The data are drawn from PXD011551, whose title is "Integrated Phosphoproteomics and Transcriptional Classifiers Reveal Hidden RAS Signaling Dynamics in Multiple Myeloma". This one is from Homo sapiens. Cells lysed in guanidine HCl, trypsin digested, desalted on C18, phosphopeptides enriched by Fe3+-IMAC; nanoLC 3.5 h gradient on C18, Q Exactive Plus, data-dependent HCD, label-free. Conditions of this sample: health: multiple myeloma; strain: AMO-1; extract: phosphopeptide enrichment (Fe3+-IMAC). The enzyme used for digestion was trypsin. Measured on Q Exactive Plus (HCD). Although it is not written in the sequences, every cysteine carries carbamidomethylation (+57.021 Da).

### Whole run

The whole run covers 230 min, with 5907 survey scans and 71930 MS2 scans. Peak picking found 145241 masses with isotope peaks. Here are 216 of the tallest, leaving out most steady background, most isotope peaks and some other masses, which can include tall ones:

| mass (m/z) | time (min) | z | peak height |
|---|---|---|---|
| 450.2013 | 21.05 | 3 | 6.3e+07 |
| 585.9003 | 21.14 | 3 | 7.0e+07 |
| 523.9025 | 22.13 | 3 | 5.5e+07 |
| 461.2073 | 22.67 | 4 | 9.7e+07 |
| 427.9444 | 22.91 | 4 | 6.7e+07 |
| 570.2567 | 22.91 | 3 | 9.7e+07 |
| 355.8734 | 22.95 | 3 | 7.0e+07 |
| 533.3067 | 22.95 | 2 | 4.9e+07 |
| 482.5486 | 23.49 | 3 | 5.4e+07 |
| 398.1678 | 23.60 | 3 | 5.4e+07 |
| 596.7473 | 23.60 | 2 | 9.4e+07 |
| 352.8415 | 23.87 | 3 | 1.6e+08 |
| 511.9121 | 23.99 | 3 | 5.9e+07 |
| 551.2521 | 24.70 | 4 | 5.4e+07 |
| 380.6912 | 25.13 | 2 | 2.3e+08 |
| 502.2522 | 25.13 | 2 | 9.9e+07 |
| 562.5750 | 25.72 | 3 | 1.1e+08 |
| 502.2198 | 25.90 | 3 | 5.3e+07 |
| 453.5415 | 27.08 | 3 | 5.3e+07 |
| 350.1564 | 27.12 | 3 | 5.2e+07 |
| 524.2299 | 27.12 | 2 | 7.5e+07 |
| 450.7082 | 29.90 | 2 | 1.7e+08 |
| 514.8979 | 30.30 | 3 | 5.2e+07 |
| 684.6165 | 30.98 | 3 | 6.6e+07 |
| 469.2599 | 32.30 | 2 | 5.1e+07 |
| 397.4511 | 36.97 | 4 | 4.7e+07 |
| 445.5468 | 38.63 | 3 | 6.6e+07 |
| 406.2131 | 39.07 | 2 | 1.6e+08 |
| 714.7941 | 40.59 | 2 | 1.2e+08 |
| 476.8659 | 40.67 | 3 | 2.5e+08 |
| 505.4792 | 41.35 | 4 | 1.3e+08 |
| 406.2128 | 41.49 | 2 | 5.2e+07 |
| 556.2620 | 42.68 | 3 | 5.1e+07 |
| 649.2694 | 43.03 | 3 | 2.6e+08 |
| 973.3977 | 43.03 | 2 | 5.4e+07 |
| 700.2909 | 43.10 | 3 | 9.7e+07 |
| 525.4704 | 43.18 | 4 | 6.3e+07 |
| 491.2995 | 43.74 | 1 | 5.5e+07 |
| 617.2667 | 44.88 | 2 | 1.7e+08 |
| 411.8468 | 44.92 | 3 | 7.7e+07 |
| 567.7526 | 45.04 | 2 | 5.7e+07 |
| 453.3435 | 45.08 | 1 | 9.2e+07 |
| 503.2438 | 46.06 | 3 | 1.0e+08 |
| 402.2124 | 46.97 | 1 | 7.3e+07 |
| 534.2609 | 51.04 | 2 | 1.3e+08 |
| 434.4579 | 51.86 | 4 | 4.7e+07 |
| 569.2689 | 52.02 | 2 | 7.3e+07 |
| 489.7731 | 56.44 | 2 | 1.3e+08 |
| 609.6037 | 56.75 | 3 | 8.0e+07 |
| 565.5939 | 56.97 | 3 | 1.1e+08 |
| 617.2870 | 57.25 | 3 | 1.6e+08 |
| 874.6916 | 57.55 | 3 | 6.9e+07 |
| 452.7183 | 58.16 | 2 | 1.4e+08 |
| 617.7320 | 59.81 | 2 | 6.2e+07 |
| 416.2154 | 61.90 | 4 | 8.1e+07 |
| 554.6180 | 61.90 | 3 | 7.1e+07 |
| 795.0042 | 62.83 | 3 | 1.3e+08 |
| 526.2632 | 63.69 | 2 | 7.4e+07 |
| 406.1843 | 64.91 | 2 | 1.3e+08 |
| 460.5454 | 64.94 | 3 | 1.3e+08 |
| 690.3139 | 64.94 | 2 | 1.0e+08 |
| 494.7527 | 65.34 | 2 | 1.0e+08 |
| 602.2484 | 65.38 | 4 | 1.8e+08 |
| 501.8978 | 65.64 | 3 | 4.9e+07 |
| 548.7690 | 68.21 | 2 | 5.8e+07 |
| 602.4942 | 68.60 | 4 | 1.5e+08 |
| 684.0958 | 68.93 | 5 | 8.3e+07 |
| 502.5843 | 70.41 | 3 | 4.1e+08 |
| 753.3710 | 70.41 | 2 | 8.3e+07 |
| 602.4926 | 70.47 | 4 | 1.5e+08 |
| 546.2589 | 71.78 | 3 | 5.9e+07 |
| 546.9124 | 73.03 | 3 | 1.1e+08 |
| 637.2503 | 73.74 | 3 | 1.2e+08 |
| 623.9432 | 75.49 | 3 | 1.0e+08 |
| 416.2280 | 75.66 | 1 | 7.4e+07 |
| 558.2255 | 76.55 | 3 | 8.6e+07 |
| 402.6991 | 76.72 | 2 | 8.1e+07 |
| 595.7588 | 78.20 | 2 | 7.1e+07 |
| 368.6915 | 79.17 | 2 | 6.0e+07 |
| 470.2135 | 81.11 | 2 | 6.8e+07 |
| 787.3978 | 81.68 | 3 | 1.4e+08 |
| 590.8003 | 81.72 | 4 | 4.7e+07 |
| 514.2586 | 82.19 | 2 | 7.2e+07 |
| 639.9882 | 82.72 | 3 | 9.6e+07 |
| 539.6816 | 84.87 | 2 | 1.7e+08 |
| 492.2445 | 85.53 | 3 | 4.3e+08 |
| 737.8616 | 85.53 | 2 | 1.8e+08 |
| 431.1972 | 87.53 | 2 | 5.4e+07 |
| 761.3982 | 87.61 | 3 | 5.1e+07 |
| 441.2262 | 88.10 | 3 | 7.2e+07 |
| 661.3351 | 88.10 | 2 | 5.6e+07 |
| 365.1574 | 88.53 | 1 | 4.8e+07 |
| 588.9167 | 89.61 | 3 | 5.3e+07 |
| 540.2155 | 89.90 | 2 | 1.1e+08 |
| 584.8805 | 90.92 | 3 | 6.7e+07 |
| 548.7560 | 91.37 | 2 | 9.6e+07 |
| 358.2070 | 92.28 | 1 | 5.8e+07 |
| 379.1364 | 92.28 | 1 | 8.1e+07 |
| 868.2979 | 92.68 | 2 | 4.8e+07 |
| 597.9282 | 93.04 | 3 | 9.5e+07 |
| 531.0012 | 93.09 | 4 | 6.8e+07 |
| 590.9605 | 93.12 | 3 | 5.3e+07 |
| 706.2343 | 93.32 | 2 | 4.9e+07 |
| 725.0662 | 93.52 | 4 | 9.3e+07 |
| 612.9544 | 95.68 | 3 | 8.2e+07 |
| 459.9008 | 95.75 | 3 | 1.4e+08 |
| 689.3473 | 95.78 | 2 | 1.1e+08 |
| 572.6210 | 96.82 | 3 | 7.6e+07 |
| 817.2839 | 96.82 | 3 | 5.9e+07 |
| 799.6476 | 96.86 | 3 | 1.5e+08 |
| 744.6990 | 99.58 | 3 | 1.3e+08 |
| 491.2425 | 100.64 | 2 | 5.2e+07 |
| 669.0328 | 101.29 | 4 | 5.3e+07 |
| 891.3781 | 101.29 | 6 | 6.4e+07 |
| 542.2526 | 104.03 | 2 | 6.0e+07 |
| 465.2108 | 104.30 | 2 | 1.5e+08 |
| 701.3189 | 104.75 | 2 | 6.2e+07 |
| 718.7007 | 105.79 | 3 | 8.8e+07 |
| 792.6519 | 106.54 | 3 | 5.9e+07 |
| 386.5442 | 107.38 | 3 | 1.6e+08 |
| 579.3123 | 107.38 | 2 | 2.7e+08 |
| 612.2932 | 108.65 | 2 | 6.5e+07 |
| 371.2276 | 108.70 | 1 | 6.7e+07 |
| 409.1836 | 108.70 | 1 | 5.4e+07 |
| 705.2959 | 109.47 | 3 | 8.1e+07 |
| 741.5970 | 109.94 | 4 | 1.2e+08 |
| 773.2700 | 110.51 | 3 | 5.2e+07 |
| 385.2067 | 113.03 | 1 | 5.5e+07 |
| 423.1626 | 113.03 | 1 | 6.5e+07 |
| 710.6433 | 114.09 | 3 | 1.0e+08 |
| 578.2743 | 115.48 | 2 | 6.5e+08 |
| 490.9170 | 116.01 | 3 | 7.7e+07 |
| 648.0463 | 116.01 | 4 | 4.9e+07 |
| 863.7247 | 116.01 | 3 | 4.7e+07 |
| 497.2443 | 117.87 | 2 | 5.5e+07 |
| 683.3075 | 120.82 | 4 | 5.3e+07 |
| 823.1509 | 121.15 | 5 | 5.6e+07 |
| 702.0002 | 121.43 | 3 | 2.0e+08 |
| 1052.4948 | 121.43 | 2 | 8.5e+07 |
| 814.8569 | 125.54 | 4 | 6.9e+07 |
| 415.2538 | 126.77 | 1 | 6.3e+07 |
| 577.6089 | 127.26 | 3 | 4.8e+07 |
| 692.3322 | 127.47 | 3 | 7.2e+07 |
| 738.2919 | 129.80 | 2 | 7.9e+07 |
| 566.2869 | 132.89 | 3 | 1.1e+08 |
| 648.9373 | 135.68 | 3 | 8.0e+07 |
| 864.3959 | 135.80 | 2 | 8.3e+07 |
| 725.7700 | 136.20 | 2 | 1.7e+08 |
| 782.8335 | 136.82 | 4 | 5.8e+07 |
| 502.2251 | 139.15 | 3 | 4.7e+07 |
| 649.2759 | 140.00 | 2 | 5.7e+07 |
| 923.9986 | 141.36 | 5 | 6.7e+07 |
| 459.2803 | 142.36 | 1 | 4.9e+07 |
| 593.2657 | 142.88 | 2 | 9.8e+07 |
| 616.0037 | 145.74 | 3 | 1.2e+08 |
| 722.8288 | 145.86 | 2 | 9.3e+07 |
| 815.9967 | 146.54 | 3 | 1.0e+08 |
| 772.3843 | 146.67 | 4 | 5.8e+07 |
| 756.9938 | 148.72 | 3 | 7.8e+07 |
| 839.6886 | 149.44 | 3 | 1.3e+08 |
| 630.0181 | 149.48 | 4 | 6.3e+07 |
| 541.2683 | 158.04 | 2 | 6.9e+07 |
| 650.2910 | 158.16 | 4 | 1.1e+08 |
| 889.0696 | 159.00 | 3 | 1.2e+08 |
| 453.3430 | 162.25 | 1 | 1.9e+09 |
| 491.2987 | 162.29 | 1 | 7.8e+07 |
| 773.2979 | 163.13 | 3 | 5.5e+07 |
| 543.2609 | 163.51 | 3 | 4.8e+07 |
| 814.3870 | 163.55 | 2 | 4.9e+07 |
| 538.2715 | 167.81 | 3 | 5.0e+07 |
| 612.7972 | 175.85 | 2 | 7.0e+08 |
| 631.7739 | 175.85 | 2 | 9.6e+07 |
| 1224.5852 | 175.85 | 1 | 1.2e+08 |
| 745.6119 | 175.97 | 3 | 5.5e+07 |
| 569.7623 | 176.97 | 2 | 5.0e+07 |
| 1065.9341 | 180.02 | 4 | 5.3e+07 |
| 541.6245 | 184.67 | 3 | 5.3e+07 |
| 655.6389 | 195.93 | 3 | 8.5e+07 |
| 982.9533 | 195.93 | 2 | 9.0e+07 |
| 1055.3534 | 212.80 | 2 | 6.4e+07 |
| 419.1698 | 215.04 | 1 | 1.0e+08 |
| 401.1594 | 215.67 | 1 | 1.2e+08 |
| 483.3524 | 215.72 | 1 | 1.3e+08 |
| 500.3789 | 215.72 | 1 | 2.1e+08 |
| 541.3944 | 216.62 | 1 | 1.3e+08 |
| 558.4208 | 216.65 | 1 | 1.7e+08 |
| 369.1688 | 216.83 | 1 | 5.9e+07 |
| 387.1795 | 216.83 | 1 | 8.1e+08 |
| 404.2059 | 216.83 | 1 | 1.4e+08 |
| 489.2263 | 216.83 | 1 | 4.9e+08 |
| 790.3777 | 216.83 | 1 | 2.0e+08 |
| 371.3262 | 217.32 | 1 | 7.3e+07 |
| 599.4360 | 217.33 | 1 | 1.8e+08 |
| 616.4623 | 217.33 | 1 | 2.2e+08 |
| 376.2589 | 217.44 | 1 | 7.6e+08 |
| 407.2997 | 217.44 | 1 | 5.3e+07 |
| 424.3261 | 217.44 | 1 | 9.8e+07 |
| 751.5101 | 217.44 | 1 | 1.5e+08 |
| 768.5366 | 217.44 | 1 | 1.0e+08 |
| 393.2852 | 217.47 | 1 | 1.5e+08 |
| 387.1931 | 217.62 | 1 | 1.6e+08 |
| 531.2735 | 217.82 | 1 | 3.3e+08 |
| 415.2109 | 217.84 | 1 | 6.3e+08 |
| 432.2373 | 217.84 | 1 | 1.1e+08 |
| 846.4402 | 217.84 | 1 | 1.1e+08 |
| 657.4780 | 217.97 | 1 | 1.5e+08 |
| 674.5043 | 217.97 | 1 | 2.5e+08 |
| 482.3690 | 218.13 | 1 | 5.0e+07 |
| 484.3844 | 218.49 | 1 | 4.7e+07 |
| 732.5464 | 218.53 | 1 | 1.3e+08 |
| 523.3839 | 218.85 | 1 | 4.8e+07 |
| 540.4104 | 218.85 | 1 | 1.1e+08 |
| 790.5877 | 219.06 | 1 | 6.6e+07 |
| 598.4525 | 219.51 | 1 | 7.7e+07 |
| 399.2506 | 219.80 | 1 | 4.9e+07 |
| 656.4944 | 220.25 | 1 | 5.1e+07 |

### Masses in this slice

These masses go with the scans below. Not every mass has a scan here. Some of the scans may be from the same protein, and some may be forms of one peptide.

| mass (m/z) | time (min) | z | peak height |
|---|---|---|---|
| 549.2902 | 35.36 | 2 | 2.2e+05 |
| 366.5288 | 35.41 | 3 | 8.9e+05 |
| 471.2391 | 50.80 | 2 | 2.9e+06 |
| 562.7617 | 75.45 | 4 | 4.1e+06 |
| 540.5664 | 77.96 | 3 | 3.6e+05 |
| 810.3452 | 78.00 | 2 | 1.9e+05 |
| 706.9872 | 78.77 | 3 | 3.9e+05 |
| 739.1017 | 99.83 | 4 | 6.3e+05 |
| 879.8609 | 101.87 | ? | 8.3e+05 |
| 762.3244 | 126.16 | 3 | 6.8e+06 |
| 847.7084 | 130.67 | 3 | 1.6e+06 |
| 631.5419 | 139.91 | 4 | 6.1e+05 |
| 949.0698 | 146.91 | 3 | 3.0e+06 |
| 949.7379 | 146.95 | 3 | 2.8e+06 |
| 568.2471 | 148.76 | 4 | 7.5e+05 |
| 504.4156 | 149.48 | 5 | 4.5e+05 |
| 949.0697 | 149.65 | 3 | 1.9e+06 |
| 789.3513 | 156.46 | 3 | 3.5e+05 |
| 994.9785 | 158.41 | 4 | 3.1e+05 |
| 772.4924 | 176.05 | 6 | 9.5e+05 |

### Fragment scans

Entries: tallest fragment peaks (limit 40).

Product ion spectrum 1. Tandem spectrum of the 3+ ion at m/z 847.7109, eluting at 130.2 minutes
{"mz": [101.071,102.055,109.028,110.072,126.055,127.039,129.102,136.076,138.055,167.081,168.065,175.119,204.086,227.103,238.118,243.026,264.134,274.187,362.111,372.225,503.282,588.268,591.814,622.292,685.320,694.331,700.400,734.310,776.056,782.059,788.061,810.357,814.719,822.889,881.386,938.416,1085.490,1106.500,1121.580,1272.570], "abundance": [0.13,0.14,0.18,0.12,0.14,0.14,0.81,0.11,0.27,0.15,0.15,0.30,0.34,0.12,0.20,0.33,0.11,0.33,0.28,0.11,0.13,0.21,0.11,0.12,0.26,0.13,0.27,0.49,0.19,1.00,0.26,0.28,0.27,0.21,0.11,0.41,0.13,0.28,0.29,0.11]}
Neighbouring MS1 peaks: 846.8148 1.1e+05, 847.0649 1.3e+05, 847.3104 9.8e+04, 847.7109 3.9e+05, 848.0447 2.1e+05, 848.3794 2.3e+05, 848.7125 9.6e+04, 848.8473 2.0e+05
What it could be:
1) GSKVSEEQTQPPS(+79.97)PAGAGMSTAMGR (fairly confident, 90%)
Ion assignments:
* 175.119 = y1
* 622.292 = y6
* 810.357 = y8
* 881.386 = y9
* 938.416 = y10
* 1106.500 = y12
* 734.310 = y15^2+
* 372.225 = b4
* 588.268 = y13-98^2+
* 1272.570 = y14-98
* 685.320 = y15-98^2+
* 362.111 = PPS(+79.97) internal
* 101.071 = immonium Q
* 102.055 = immonium E

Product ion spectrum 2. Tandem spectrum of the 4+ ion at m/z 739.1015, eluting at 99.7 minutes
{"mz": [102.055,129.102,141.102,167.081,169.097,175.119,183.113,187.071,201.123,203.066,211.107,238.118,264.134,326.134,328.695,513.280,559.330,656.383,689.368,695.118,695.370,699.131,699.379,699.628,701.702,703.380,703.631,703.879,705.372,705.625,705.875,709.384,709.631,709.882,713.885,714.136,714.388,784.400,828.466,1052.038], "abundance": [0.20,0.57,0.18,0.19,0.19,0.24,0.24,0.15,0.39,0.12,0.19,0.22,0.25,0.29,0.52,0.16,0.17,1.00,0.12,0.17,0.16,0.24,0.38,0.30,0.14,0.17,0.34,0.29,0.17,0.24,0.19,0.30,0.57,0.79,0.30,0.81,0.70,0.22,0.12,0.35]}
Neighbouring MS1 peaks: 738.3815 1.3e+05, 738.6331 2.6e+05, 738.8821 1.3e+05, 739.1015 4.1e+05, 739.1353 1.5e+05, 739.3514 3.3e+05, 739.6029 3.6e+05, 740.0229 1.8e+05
What it could be:
1) EVDATS(+79.97)PAPSTSSTVKTEGAEATPGAQKR (tentative, 50%)
2) EVDAT(+79.97)SPAPSTSSTVKTEGAEATPGAQKR (doubtful, 5%)
Ion assignments (first sequence):
* 175.119 = y1
* 559.330 = y5
* 656.383 = y6
* 328.695 = y6^2+
* 828.466 = y8
* 1052.038 = y21^2+
* 211.107 = b2-18
* 326.134 = b3-18
* 102.055 = a1
* 201.123 = a2

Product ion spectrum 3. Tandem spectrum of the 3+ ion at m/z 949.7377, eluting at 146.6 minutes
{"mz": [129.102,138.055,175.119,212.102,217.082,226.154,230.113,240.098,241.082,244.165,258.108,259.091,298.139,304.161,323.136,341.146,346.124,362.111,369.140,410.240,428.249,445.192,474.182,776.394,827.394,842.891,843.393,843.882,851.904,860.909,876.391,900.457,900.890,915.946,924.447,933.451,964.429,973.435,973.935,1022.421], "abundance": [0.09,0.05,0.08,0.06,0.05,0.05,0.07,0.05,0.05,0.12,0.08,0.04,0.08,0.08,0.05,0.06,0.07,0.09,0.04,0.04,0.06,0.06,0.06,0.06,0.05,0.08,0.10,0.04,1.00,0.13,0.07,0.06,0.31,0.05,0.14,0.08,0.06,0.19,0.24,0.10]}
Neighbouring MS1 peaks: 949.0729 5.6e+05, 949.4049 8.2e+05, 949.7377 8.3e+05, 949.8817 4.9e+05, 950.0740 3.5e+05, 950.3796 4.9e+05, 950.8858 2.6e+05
What it could be:
1) VSEEQTQPPS(+79.97)PAGAGMSTAMGRS(+79.97)PSPK as its M+2 isotope (doubtful, 30%)
2) VSEEQTQPPSPAGAGMS(+79.97)TAMGRS(+79.97)PSPK as its M+2 isotope (doubtful, 5%)
3) VSEEQTQPPS(+79.97)PAGAGMSTAMGRSPS(+79.97)PK as its M+2 isotope (doubtful, 5%)
Ion assignments (first sequence):
* 244.165 = y2
* 428.249 = y4
* 1022.421 = y20^2+
* 445.192 = b4
* 129.102 = y1-18
* 226.154 = y2-18
* 410.240 = y4-18
* 876.391 = y18-98^2+
* 973.435 = y20-98^2+
* 298.139 = b3-18
* 973.935 = y20-98^2+ isotope

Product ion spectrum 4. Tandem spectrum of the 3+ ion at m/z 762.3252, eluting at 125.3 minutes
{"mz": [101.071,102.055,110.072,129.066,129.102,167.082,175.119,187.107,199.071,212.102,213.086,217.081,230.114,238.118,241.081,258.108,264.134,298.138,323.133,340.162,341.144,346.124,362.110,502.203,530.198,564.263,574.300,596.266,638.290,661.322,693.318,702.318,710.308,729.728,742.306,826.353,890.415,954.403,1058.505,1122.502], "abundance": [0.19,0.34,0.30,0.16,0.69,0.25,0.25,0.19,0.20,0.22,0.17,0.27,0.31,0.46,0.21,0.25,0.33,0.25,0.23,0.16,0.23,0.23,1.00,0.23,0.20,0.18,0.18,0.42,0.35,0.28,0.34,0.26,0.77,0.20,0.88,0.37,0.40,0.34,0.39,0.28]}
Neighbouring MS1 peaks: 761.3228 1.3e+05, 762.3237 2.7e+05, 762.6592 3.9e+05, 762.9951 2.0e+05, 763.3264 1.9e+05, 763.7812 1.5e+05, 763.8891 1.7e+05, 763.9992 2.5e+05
What it could be:
1) VSEEQTQPPS(+79.97)PAGAGMSTAM(+15.99)GR (fairly confident, 90%)
Ion assignments:
* 175.119 = y1
* 638.290 = y6
* 826.353 = y8
* 954.403 = y10
* 1122.502 = y12
* 742.306 = y15^2+
* 187.107 = b2
* 890.415 = y10-64
* 1058.505 = y12-64
* 596.266 = y13-98^2+
* 693.318 = y15-98^2+
* 710.308 = y15-64^2+
* 298.138 = b3-18
* 346.124 = SEE internal
* 362.110 = PPS(+79.97) internal
* 530.198 = PPS(+79.97)PA internal
* 101.071 = immonium Q
* 102.055 = immonium E

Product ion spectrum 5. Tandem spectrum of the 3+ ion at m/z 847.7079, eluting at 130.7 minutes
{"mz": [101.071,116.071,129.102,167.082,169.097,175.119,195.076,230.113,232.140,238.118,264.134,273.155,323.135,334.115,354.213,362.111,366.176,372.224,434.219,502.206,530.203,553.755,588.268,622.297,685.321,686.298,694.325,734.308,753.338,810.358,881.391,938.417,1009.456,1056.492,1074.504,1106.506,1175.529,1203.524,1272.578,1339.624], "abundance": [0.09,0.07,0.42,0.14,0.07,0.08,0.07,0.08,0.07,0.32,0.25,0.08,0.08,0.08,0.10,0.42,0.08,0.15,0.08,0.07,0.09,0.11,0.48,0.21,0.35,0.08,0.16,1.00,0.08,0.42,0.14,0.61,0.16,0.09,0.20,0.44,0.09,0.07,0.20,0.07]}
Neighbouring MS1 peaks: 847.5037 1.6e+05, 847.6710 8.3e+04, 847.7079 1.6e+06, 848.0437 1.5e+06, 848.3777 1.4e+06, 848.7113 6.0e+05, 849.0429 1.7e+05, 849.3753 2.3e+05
The same precursor as scan 1. The peaks in common include scan 1's b4, y1, y6, y8, y9, y10, y12 and y15^2+.
What it could be:
1) GSKVSEEQTQPPS(+79.97)PAGAGMSTAMGR (confident, 99%)
Ion assignments:
* 175.119 = y1
* 232.140 = y2
* 434.219 = y4
* 622.297 = y6
* 753.338 = y7
* 810.358 = y8
* 881.391 = y9
* 938.417 = y10
* 1009.456 = y11
* 1106.506 = y12
* 553.755 = y12^2+
* 734.308 = y15^2+
* 273.155 = b3
* 372.224 = b4
* 1074.504 = b10
* 1175.529 = y13-98
* 588.268 = y13-98^2+
* 1272.578 = y14-98
* 685.321 = y15-98^2+
* 354.213 = b4-18
* 1056.492 = b10-18
* 169.097 = PA internal
* 230.113 = QT internal
* 362.111 = PPS(+79.97) internal
* 530.203 = PPS(+79.97)PA internal
* 101.071 = immonium Q

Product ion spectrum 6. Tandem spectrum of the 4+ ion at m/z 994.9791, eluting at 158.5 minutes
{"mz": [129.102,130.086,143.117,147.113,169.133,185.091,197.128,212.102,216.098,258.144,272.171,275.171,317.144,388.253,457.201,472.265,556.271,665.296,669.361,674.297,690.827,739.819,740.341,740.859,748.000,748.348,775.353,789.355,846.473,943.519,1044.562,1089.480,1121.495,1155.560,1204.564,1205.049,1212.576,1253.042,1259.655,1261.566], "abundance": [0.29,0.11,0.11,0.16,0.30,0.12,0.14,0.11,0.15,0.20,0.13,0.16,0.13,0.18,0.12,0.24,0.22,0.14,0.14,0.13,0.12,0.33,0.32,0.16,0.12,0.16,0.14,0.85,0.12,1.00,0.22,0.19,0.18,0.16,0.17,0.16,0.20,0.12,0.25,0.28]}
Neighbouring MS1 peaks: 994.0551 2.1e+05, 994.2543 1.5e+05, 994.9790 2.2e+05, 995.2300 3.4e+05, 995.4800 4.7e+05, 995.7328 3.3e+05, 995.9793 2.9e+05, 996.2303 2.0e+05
What it could be:
1) RRSHT(+79.97)PNPASYMVPSSASTSVNNPVSQTPSSGQVIQK (tentative, 45%)
2) RRSHTPNPAS(+79.97)YMVPSSASTSVNNPVSQTPSSGQVIQK (doubtful, 25%)
3) RRS(+79.97)HTPNPASYMVPSSASTSVNNPVSQTPSSGQVIQK (doubtful, 20%)
Ion assignments (first sequence):
* 147.113 = y1
* 275.171 = y2
* 388.253 = y3
* 846.473 = y8
* 943.519 = y9
* 472.265 = y9^2+
* 1044.562 = y10
* 1259.655 = y12
* 674.297 = b11^2+
* 739.819 = b12^2+
* 789.355 = b13^2+
* 1261.566 = b23^2+
* 1121.495 = b32^3+
* 129.102 = y1-18
* 130.086 = y1-17
* 258.144 = y2-17
* 665.296 = b11-18^2+
* 690.827 = b12-98^2+
* 1089.480 = b20-17^2+
* 1155.560 = b22-98^2+
* 1212.576 = b23-98^2+
* 1253.042 = b23-17^2+
* 169.133 = VP-28 internal
* 185.091 = PS internal
* 197.128 = VP internal
* 212.102 = PN internal
* 216.098 = SQ internal
* 317.144 = SQT internal
* 457.201 = PSSGQ internal
* 556.271 = PSSGQV internal

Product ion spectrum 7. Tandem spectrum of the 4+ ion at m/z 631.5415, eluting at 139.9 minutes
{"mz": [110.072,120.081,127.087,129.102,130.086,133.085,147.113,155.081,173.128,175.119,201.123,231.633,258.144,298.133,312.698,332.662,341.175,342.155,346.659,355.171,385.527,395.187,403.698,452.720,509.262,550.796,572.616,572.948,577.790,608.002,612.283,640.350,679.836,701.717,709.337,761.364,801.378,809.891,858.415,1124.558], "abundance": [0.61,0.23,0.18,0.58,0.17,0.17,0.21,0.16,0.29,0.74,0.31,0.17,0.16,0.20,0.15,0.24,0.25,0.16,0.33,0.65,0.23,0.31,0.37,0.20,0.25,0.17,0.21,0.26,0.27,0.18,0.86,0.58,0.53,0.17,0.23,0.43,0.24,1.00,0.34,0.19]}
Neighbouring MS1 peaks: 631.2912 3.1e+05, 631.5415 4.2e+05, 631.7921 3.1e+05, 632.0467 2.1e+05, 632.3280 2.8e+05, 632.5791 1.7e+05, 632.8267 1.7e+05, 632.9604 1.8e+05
What it could be:
1) GNTRNS(+79.97)PPPYGFHLSPEEMRR as its M+1 isotope (fairly confident, 90%)
2) GNT(+79.97)RNSPPPYGFHLSPEEMRR as its M+1 isotope (doubtful, 5%)
Ion assignments (first sequence):
* 175.119 = y1
* 231.633 = y3^2+
* 452.720 = y7^2+
* 509.262 = y8^2+
* 577.790 = y9^2+
* 385.527 = y9^3+
* 679.836 = y11^2+
* 761.364 = y12^2+
* 809.891 = y13^2+
* 858.415 = y14^2+
* 572.616 = y14^3+
* 801.378 = y13-17^2+
* 612.283 = b6-98
* 709.337 = b7-98
* 355.171 = b7-98^2+
* 403.698 = b8-98^2+
* 173.128 = LS-28 internal
* 201.123 = LS internal
* 342.155 = GFH internal
* 110.072 = immonium H
* 120.081 = immonium F
* 572.948 = y14^3+ isotope

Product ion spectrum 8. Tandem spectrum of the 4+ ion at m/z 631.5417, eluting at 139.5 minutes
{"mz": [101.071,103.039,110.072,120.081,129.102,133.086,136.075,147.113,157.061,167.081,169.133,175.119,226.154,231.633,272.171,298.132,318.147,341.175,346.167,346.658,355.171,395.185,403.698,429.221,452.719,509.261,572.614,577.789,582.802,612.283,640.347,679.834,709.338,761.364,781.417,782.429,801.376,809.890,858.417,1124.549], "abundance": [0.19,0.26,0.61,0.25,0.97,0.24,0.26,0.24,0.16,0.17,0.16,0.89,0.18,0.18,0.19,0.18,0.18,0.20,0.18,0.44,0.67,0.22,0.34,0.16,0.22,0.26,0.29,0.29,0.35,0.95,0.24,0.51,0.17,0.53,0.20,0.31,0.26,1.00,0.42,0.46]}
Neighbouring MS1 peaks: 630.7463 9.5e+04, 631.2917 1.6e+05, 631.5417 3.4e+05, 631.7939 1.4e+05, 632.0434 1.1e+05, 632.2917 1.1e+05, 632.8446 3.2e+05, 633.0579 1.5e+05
What it could be:
1) GNTRNS(+79.97)PPPYGFHLSPEEMRR as its M+1 isotope (fairly confident, 95%)
Ion assignments:
* 175.119 = y1
* 231.633 = y3^2+
* 452.719 = y7^2+
* 509.261 = y8^2+
* 577.789 = y9^2+
* 679.834 = y11^2+
* 761.364 = y12^2+
* 809.890 = y13^2+
* 858.417 = y14^2+
* 572.614 = y14^3+
* 429.221 = b4
* 801.376 = y13-17^2+
* 612.283 = b6-98
* 709.338 = b7-98
* 355.171 = b7-98^2+
* 403.698 = b8-98^2+
* 318.147 = PYG internal
* 110.072 = immonium H
* 120.081 = immonium F
* 136.075 = immonium Y

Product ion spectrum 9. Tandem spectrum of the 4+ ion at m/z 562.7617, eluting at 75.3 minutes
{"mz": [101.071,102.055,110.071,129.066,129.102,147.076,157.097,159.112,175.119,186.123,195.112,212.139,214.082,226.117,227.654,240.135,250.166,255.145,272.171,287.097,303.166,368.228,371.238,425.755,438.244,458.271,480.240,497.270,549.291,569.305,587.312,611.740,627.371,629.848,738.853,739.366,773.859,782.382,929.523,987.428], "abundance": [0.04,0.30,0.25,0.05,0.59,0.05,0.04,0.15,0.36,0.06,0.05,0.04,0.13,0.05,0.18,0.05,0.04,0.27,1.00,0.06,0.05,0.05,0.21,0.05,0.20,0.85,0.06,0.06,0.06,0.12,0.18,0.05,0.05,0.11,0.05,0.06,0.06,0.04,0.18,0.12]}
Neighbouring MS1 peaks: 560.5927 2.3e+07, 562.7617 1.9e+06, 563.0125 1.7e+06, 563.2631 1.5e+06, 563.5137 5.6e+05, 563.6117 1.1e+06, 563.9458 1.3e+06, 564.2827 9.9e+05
What it could be:
1) KKEIQN(+0.98)GNLHESDS(+79.97)ESVPR (leaning, 70%)
2) KKEIQNGN(+0.98)LHESDS(+79.97)ESVPR (doubtful, 15%)
Ion assignments (first sequence):
* 175.119 = y1
* 272.171 = y2
* 371.238 = y3
* 186.123 = y3^2+
* 458.271 = y4
* 587.312 = y5
* 611.740 = y10^2+
* 129.102 = b2^2+
* 250.166 = b4^2+
* 627.371 = b5
* 255.145 = y2-17
* 569.305 = y5-18
* 987.428 = y9-98
* 368.228 = b3-18
* 738.853 = b13-18^2+
* 782.382 = b14-98^2+
* 287.097 = N(+0.98)GN internal
* 101.071 = immonium Q
* 102.055 = immonium E
* 110.071 = immonium H

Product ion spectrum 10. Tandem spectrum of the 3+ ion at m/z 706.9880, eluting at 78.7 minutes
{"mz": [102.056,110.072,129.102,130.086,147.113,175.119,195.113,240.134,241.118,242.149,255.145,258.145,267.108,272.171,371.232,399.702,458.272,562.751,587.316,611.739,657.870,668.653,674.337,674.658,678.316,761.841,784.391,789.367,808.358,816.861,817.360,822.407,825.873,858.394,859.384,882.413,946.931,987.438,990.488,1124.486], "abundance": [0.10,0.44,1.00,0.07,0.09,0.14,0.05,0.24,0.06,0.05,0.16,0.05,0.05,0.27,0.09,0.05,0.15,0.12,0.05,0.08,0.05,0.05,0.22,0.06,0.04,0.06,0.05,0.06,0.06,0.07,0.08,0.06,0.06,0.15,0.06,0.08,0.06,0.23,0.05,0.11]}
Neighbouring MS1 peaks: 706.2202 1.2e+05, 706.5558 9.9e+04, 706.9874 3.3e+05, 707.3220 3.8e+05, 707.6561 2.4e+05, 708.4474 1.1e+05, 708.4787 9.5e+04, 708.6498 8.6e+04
What it could be:
1) KEIQNGNLHES(+79.97)DSESVPR (confident, 99%)
Ion assignments:
* 175.119 = y1
* 272.171 = y2
* 458.272 = y4
* 587.316 = y5
* 674.337 = y6
* 789.367 = y7
* 611.739 = y10^2+
* 258.145 = b2
* 371.232 = b3
* 784.391 = b7
* 255.145 = y2-17
* 858.394 = y8-98
* 987.438 = y9-98
* 1124.486 = y10-98
* 562.751 = y10-98^2+
* 761.841 = y14-98^2+
* 882.413 = y16-98^2+
* 946.931 = y17-98^2+
* 240.134 = b2-18
* 241.118 = b2-17
* 825.873 = b15-98^2+
* 242.149 = IQ internal
* 267.108 = HE internal
* 102.056 = immonium E
* 110.072 = immonium H

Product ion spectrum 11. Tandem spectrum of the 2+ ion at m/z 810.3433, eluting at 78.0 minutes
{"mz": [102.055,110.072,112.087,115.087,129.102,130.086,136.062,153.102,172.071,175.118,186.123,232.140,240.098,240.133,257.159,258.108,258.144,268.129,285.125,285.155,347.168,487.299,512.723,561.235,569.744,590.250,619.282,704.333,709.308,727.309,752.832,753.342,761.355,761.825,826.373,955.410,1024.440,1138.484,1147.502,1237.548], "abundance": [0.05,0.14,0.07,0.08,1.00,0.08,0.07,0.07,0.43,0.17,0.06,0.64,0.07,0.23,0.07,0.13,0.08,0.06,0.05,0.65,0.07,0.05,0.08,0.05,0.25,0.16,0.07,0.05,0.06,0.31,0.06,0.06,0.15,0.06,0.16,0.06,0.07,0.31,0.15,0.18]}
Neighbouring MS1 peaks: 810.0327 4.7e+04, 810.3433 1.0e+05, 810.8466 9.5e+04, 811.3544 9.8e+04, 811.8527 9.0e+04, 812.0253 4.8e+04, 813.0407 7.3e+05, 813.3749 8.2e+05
What it could be:
1) NGLVNS(+79.97)EVHNEDGR (confident, 99%)
Ion assignments:
* 175.118 = y1
* 232.140 = y2
* 347.168 = y3
* 590.250 = y5
* 727.309 = y6
* 826.373 = y7
* 955.410 = y8
* 172.071 = b2
* 285.155 = b3
* 709.308 = y6-18
* 1024.440 = y9-98
* 512.723 = y9-98^2+
* 1138.484 = y10-98
* 569.744 = y10-98^2+
* 1237.548 = y11-98
* 619.282 = y11-98^2+
* 704.333 = y13-98^2+
* 268.129 = b3-17
* 257.159 = a3
* 761.355 = precursor-98^2+
* 102.055 = immonium E
* 110.072 = immonium H
* 112.087 = immonium R-17

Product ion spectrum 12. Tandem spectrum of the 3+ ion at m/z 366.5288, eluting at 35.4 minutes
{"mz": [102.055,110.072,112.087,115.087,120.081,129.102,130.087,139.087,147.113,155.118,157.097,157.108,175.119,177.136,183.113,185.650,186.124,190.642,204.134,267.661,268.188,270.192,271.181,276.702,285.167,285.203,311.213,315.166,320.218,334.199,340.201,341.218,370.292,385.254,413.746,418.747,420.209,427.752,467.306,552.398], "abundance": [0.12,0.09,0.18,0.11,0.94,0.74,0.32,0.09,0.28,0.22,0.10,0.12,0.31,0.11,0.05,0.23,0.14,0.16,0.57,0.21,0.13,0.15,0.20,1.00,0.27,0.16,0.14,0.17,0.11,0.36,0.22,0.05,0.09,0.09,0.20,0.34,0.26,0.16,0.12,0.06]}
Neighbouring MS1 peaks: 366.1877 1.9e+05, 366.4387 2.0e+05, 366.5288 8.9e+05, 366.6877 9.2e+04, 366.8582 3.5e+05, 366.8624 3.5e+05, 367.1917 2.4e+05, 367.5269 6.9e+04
What it could be:
1) RKLS(+79.97)LSEGK (fairly confident, 95%)
2) RKLSLS(+79.97)EGK (doubtful, 5%)
Ion assignments (first sequence):
* 147.113 = y1
* 204.134 = y2
* 420.209 = y4
* 285.203 = b2
* 129.102 = y1-18
* 130.087 = y1-17
* 186.124 = y2-18
* 315.166 = y3-18
* 190.642 = b3-18^2+
* 467.306 = b4-98
* 370.292 = a3
* 102.055 = immonium E
* 112.087 = immonium R-17

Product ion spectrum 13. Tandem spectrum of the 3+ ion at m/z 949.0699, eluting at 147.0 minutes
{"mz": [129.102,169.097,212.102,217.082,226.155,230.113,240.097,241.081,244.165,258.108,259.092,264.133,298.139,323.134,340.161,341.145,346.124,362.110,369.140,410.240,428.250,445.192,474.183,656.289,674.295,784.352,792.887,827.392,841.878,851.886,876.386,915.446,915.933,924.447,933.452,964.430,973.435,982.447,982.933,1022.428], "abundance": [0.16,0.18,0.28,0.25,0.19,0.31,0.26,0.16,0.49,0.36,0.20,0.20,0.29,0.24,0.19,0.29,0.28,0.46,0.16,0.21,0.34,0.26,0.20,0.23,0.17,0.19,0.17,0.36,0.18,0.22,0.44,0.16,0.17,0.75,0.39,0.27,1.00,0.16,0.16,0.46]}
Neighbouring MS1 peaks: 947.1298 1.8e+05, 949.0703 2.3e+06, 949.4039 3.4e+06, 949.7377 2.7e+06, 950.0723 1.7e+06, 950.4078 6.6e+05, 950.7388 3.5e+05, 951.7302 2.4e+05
What it could be:
1) VSEEQTQPPS(+79.97)PAGAGMSTAMGRS(+79.97)PSPK (tentative, 60%)
2) VSEEQTQPPS(+79.97)PAGAGMSTAMGRSPS(+79.97)PK (doubtful, 10%)
3) VSEEQTQPPS(+79.97)PAGAGMS(+79.97)TAMGRSPSPK (doubtful, 10%)
4) VSEEQTQPPS(+79.97)PAGAGMST(+79.97)AMGRSPSPK (doubtful, 5%)
Ion assignments (first sequence):
* 244.165 = y2
* 428.250 = y4
* 841.878 = y17^2+
* 1022.428 = y20^2+
* 445.192 = b4
* 674.295 = b6
* 129.102 = y1-18
* 226.155 = y2-18
* 410.240 = y4-18
* 792.887 = y17-98^2+
* 876.386 = y18-98^2+
* 973.435 = y20-98^2+
* 169.097 = b2-18
* 298.139 = b3-18
* 656.289 = b6-18
* 784.352 = b7-18
* 212.102 = QT-18 internal
* 217.082 = SE internal
* 230.113 = QT internal
* 240.097 = EQ-18 internal
* 241.081 = EE-18 internal
* 258.108 = EQ internal
* 259.092 = EE internal
* 346.124 = SEE internal
* 362.110 = PPS(+79.97) internal
* 474.183 = SEEQ internal

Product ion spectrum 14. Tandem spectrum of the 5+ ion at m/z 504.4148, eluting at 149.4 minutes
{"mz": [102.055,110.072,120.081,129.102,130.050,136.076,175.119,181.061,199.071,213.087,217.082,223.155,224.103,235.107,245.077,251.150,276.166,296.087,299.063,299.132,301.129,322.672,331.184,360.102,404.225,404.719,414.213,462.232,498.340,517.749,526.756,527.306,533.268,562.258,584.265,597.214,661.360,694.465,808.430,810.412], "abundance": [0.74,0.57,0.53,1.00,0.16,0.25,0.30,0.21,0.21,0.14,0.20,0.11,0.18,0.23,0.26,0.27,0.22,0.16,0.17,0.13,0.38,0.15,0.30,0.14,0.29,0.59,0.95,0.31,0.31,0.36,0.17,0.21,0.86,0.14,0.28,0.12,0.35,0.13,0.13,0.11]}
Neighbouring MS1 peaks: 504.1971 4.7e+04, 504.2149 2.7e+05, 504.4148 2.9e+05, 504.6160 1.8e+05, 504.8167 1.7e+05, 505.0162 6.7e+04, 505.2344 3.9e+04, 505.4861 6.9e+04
What it could be:
1) IYHLPDAES(+79.97)DEDEDFKEQTR as its M+1 isotope (confident, 99%)
Ion assignments:
* 175.119 = y1
* 276.166 = y2
* 404.225 = y3
* 533.268 = y4
* 661.360 = y5
* 331.184 = y5^2+
* 808.430 = y6
* 404.719 = y6^2+
* 462.232 = y7^2+
* 526.756 = y8^2+
* 584.265 = y9^2+
* 414.213 = b3
* 810.412 = b7
* 322.672 = y5-17^2+
* 517.749 = y8-18^2+
* 562.258 = b10-98^2+
* 213.087 = PD internal
* 217.082 = DE-28 internal
* 223.155 = HL-28 internal
* 245.077 = DE internal
* 251.150 = HL internal
* 301.129 = YH internal
* 360.102 = DED internal
* 102.055 = immonium E
* 110.072 = immonium H
* 120.081 = immonium F
* 136.076 = immonium Y

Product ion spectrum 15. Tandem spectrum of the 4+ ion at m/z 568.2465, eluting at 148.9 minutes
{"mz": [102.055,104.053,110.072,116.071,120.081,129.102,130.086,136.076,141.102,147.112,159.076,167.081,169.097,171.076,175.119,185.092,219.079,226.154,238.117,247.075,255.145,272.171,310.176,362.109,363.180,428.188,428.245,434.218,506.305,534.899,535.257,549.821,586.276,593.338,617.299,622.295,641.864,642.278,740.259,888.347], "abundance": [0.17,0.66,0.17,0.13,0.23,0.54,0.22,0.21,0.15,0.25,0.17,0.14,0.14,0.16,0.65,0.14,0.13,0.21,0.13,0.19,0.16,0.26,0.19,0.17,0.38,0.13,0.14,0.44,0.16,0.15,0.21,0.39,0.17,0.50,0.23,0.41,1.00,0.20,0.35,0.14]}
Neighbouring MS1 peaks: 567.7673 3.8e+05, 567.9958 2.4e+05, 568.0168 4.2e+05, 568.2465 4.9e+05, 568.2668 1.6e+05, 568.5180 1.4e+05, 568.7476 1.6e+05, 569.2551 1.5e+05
What it could be:
1) VS(+79.97)EEQTQPPSPAGAGMSTAMGR as its M+1 isotope (tentative, 40%)
2) VSEEQTQPPS(+79.97)PAGAGMSTAMGR as its M+1 isotope (tentative, 40%)
3) VSEEQT(+79.97)QPPSPAGAGMSTAMGR as its M+1 isotope (doubtful, 10%)
Ion assignments (first sequence):
* 175.119 = y1
* 363.180 = y3
* 434.218 = y4
* 622.295 = y6
* 169.097 = b2-98
* 102.055 = immonium E
* 104.053 = immonium M

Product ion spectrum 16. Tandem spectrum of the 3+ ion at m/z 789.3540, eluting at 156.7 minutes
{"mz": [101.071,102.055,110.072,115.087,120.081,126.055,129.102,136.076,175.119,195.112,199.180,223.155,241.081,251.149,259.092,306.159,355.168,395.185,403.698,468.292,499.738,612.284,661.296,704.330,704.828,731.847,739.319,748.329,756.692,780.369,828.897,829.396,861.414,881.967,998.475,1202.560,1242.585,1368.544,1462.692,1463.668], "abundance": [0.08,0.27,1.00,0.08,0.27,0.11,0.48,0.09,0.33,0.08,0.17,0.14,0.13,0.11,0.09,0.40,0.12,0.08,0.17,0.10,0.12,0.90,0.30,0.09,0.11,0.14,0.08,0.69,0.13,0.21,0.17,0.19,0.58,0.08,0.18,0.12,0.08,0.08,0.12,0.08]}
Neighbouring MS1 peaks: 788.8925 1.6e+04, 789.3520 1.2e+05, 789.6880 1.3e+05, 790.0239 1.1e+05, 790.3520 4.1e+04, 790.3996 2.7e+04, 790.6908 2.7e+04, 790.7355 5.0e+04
What it could be:
1) GNTRNS(+79.97)PPPYGFHLSPEEMR (fairly confident, 90%)
2) GNT(+79.97)RNSPPPYGFHLSPEEMR (doubtful, 5%)
Ion assignments (first sequence):
* 175.119 = y1
* 306.159 = y2
* 661.296 = y5
* 748.329 = y6
* 861.414 = y7
* 998.475 = y8
* 499.738 = y8^2+
* 1202.560 = y10
* 1462.692 = y12
* 731.847 = y12^2+
* 780.369 = y13^2+
* 828.897 = y14^2+
* 612.284 = b6-98
* 355.168 = b7-98^2+
* 403.698 = b8-98^2+
* 704.330 = b13-98^2+
* 756.692 = precursor-98^3+
* 195.112 = PP internal
* 223.155 = HL-28 internal
* 241.081 = EE-18 internal
* 251.149 = HL internal
* 259.092 = EE internal
* 102.055 = immonium E
* 110.072 = immonium H
* 120.081 = immonium F
* 136.076 = immonium Y
* 704.828 = b13-98^2+ isotope
* 829.396 = y14^2+ isotope

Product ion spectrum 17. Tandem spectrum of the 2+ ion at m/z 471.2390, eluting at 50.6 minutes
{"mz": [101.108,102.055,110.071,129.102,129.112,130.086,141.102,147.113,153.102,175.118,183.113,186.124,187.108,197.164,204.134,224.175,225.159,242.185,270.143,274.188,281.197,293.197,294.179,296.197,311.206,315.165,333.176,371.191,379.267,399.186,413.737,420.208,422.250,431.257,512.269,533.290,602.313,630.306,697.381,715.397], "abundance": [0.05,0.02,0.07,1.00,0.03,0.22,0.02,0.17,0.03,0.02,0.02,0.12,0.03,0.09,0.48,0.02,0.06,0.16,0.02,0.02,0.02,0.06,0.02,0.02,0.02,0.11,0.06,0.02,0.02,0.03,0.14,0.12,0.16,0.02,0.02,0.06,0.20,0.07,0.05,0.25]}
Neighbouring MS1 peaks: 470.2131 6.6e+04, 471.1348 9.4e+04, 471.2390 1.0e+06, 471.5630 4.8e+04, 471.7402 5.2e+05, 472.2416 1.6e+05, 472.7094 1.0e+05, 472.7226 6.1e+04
Relative to scan 12, this peptide measures about 156.10 Da lighter. Shared peaks include that scan's y1, y2 and y4.
What it could be:
1) KLS(+79.97)LSEGK (confident, 99%)
Ion assignments:
* 147.113 = y1
* 204.134 = y2
* 333.176 = y3
* 420.208 = y4
* 533.290 = y5
* 242.185 = b2
* 129.102 = y1-18
* 130.086 = y1-17
* 186.124 = y2-18
* 187.108 = y2-17
* 315.165 = y3-18
* 602.313 = y6-98
* 715.397 = y7-98
* 224.175 = b2-18
* 225.159 = b2-17
* 311.206 = b3-98
* 697.381 = b7-98
* 101.108 = a1
* 422.250 = precursor-98^2+
* 102.055 = immonium E

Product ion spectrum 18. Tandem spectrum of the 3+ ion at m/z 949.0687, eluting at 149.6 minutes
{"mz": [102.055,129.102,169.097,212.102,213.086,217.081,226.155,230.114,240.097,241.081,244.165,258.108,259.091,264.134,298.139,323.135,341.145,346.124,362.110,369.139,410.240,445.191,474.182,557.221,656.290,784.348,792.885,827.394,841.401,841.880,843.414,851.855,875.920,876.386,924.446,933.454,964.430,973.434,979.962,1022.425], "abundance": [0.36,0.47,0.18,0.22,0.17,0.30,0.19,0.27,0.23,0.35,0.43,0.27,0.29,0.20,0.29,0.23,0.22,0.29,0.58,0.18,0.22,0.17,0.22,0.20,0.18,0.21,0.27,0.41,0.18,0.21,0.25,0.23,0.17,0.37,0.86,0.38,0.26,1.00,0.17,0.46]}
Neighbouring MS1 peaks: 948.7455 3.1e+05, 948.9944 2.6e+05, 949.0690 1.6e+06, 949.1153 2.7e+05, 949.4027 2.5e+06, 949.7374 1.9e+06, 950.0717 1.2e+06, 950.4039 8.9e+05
What it could be:
1) VSEEQTQPPS(+79.97)PAGAGMSTAMGRSPS(+79.97)PK (tentative, 40%)
2) VSEEQTQPPS(+79.97)PAGAGMSTAMGRS(+79.97)PSPK (doubtful, 15%)
Ion assignments (first sequence):
* 244.165 = y2
* 841.880 = y17^2+
* 1022.425 = y20^2+
* 445.191 = b4
* 129.102 = y1-18
* 226.155 = y2-18
* 410.240 = y4-98
* 792.885 = y17-98^2+
* 876.386 = y18-98^2+
* 973.434 = y20-98^2+
* 169.097 = b2-18
* 298.139 = b3-18
* 656.290 = b6-18
* 784.348 = b7-18
* 346.124 = SEE internal
* 362.110 = PPS(+79.97) internal
* 474.182 = SEEQ internal
* 102.055 = immonium E

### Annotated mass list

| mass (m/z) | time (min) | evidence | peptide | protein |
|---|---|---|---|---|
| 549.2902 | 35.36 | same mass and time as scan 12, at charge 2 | RKLS(+79.97)LSEGK (site uncertain) | GLYR1 |
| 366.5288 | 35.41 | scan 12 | RKLS(+79.97)LSEGK (site uncertain) | GLYR1 |
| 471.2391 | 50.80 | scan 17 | KLS(+79.97)LSEGK | GLYR1 |
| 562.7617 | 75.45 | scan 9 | KKEIQN(+0.98)GNLHESDS(+79.97)ESVPR (uncertain) | KTN1 |
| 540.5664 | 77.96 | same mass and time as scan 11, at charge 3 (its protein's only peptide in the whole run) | NGLVNS(+79.97)EVHNEDGR | TMEM106B (rests on one peptide) |
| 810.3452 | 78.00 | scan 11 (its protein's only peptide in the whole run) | NGLVNS(+79.97)EVHNEDGR | TMEM106B (rests on one peptide) |
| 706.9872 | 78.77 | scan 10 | KEIQNGNLHES(+79.97)DSESVPR | KTN1 |
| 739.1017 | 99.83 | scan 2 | EVDATS(+79.97)PAPSTSSTVKTEGAEATPGAQKR (uncertain) | IFI16, if the peptide is right |
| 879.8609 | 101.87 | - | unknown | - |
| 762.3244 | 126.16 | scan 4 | VSEEQTQPPS(+79.97)PAGAGMSTAM(+15.99)GR | IFI16 |
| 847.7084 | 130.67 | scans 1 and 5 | GSKVSEEQTQPPS(+79.97)PAGAGMSTAMGR | IFI16 |
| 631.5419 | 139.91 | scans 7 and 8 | GNTRNS(+79.97)PPPYGFHLSPEEMRR as its M+1 isotope | RHBDD1 |
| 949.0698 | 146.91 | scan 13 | VSEEQTQPPS(+79.97)PAGAGMSTAMGRS(+79.97)PSPK (site uncertain) | IFI16 |
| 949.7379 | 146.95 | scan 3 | VSEEQTQPPS(+79.97)PAGAGMSTAMGRS(+79.97)PSPK as its M+2 isotope (only a guess) | IFI16, if the peptide is right |
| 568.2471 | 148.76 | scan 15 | VS(+79.97)EEQTQPPSPAGAGMSTAMGR as its M+1 isotope (site uncertain) | IFI16 |
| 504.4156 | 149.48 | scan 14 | IYHLPDAES(+79.97)DEDEDFKEQTR as its M+1 isotope | SEPTIN2 |
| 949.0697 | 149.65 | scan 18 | VSEEQTQPPS(+79.97)PAGAGMSTAMGRSPS(+79.97)PK (only a guess) | IFI16, if the peptide is right |
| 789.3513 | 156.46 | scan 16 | GNTRNS(+79.97)PPPYGFHLSPEEMR (site uncertain) | RHBDD1 |
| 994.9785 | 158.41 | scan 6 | RRSHT(+79.97)PNPASYMVPSSASTSVNNPVSQTPSSGQVIQK (site uncertain) | PAN3 |
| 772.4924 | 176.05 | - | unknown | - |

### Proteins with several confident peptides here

- Scans 1, 4, 5, 13 and 15: 3 peptides of Gamma-interferon-inducible protein 16 (IFI16, Q16666). These scans cover residues 141-170 of its 785 residues. Scans 2, 3 and 18 may belong here too.
- Scans 7, 8 and 16: 2 peptides of Rhomboid-related protein 4 (RHBDD1, Q8TEB9). These scans cover residues 286-306 of its 315 residues.
- Scans 9 and 10: 2 peptides of Kinectin (KTN1, Q86UP2). These scans cover residues 64-82 of its 1357 residues.
- Scans 12 and 17: 2 peptides of Cytokine-like nuclear factor N-PAC (GLYR1, Q49A26). These scans cover residues 127-135 of its 553 residues.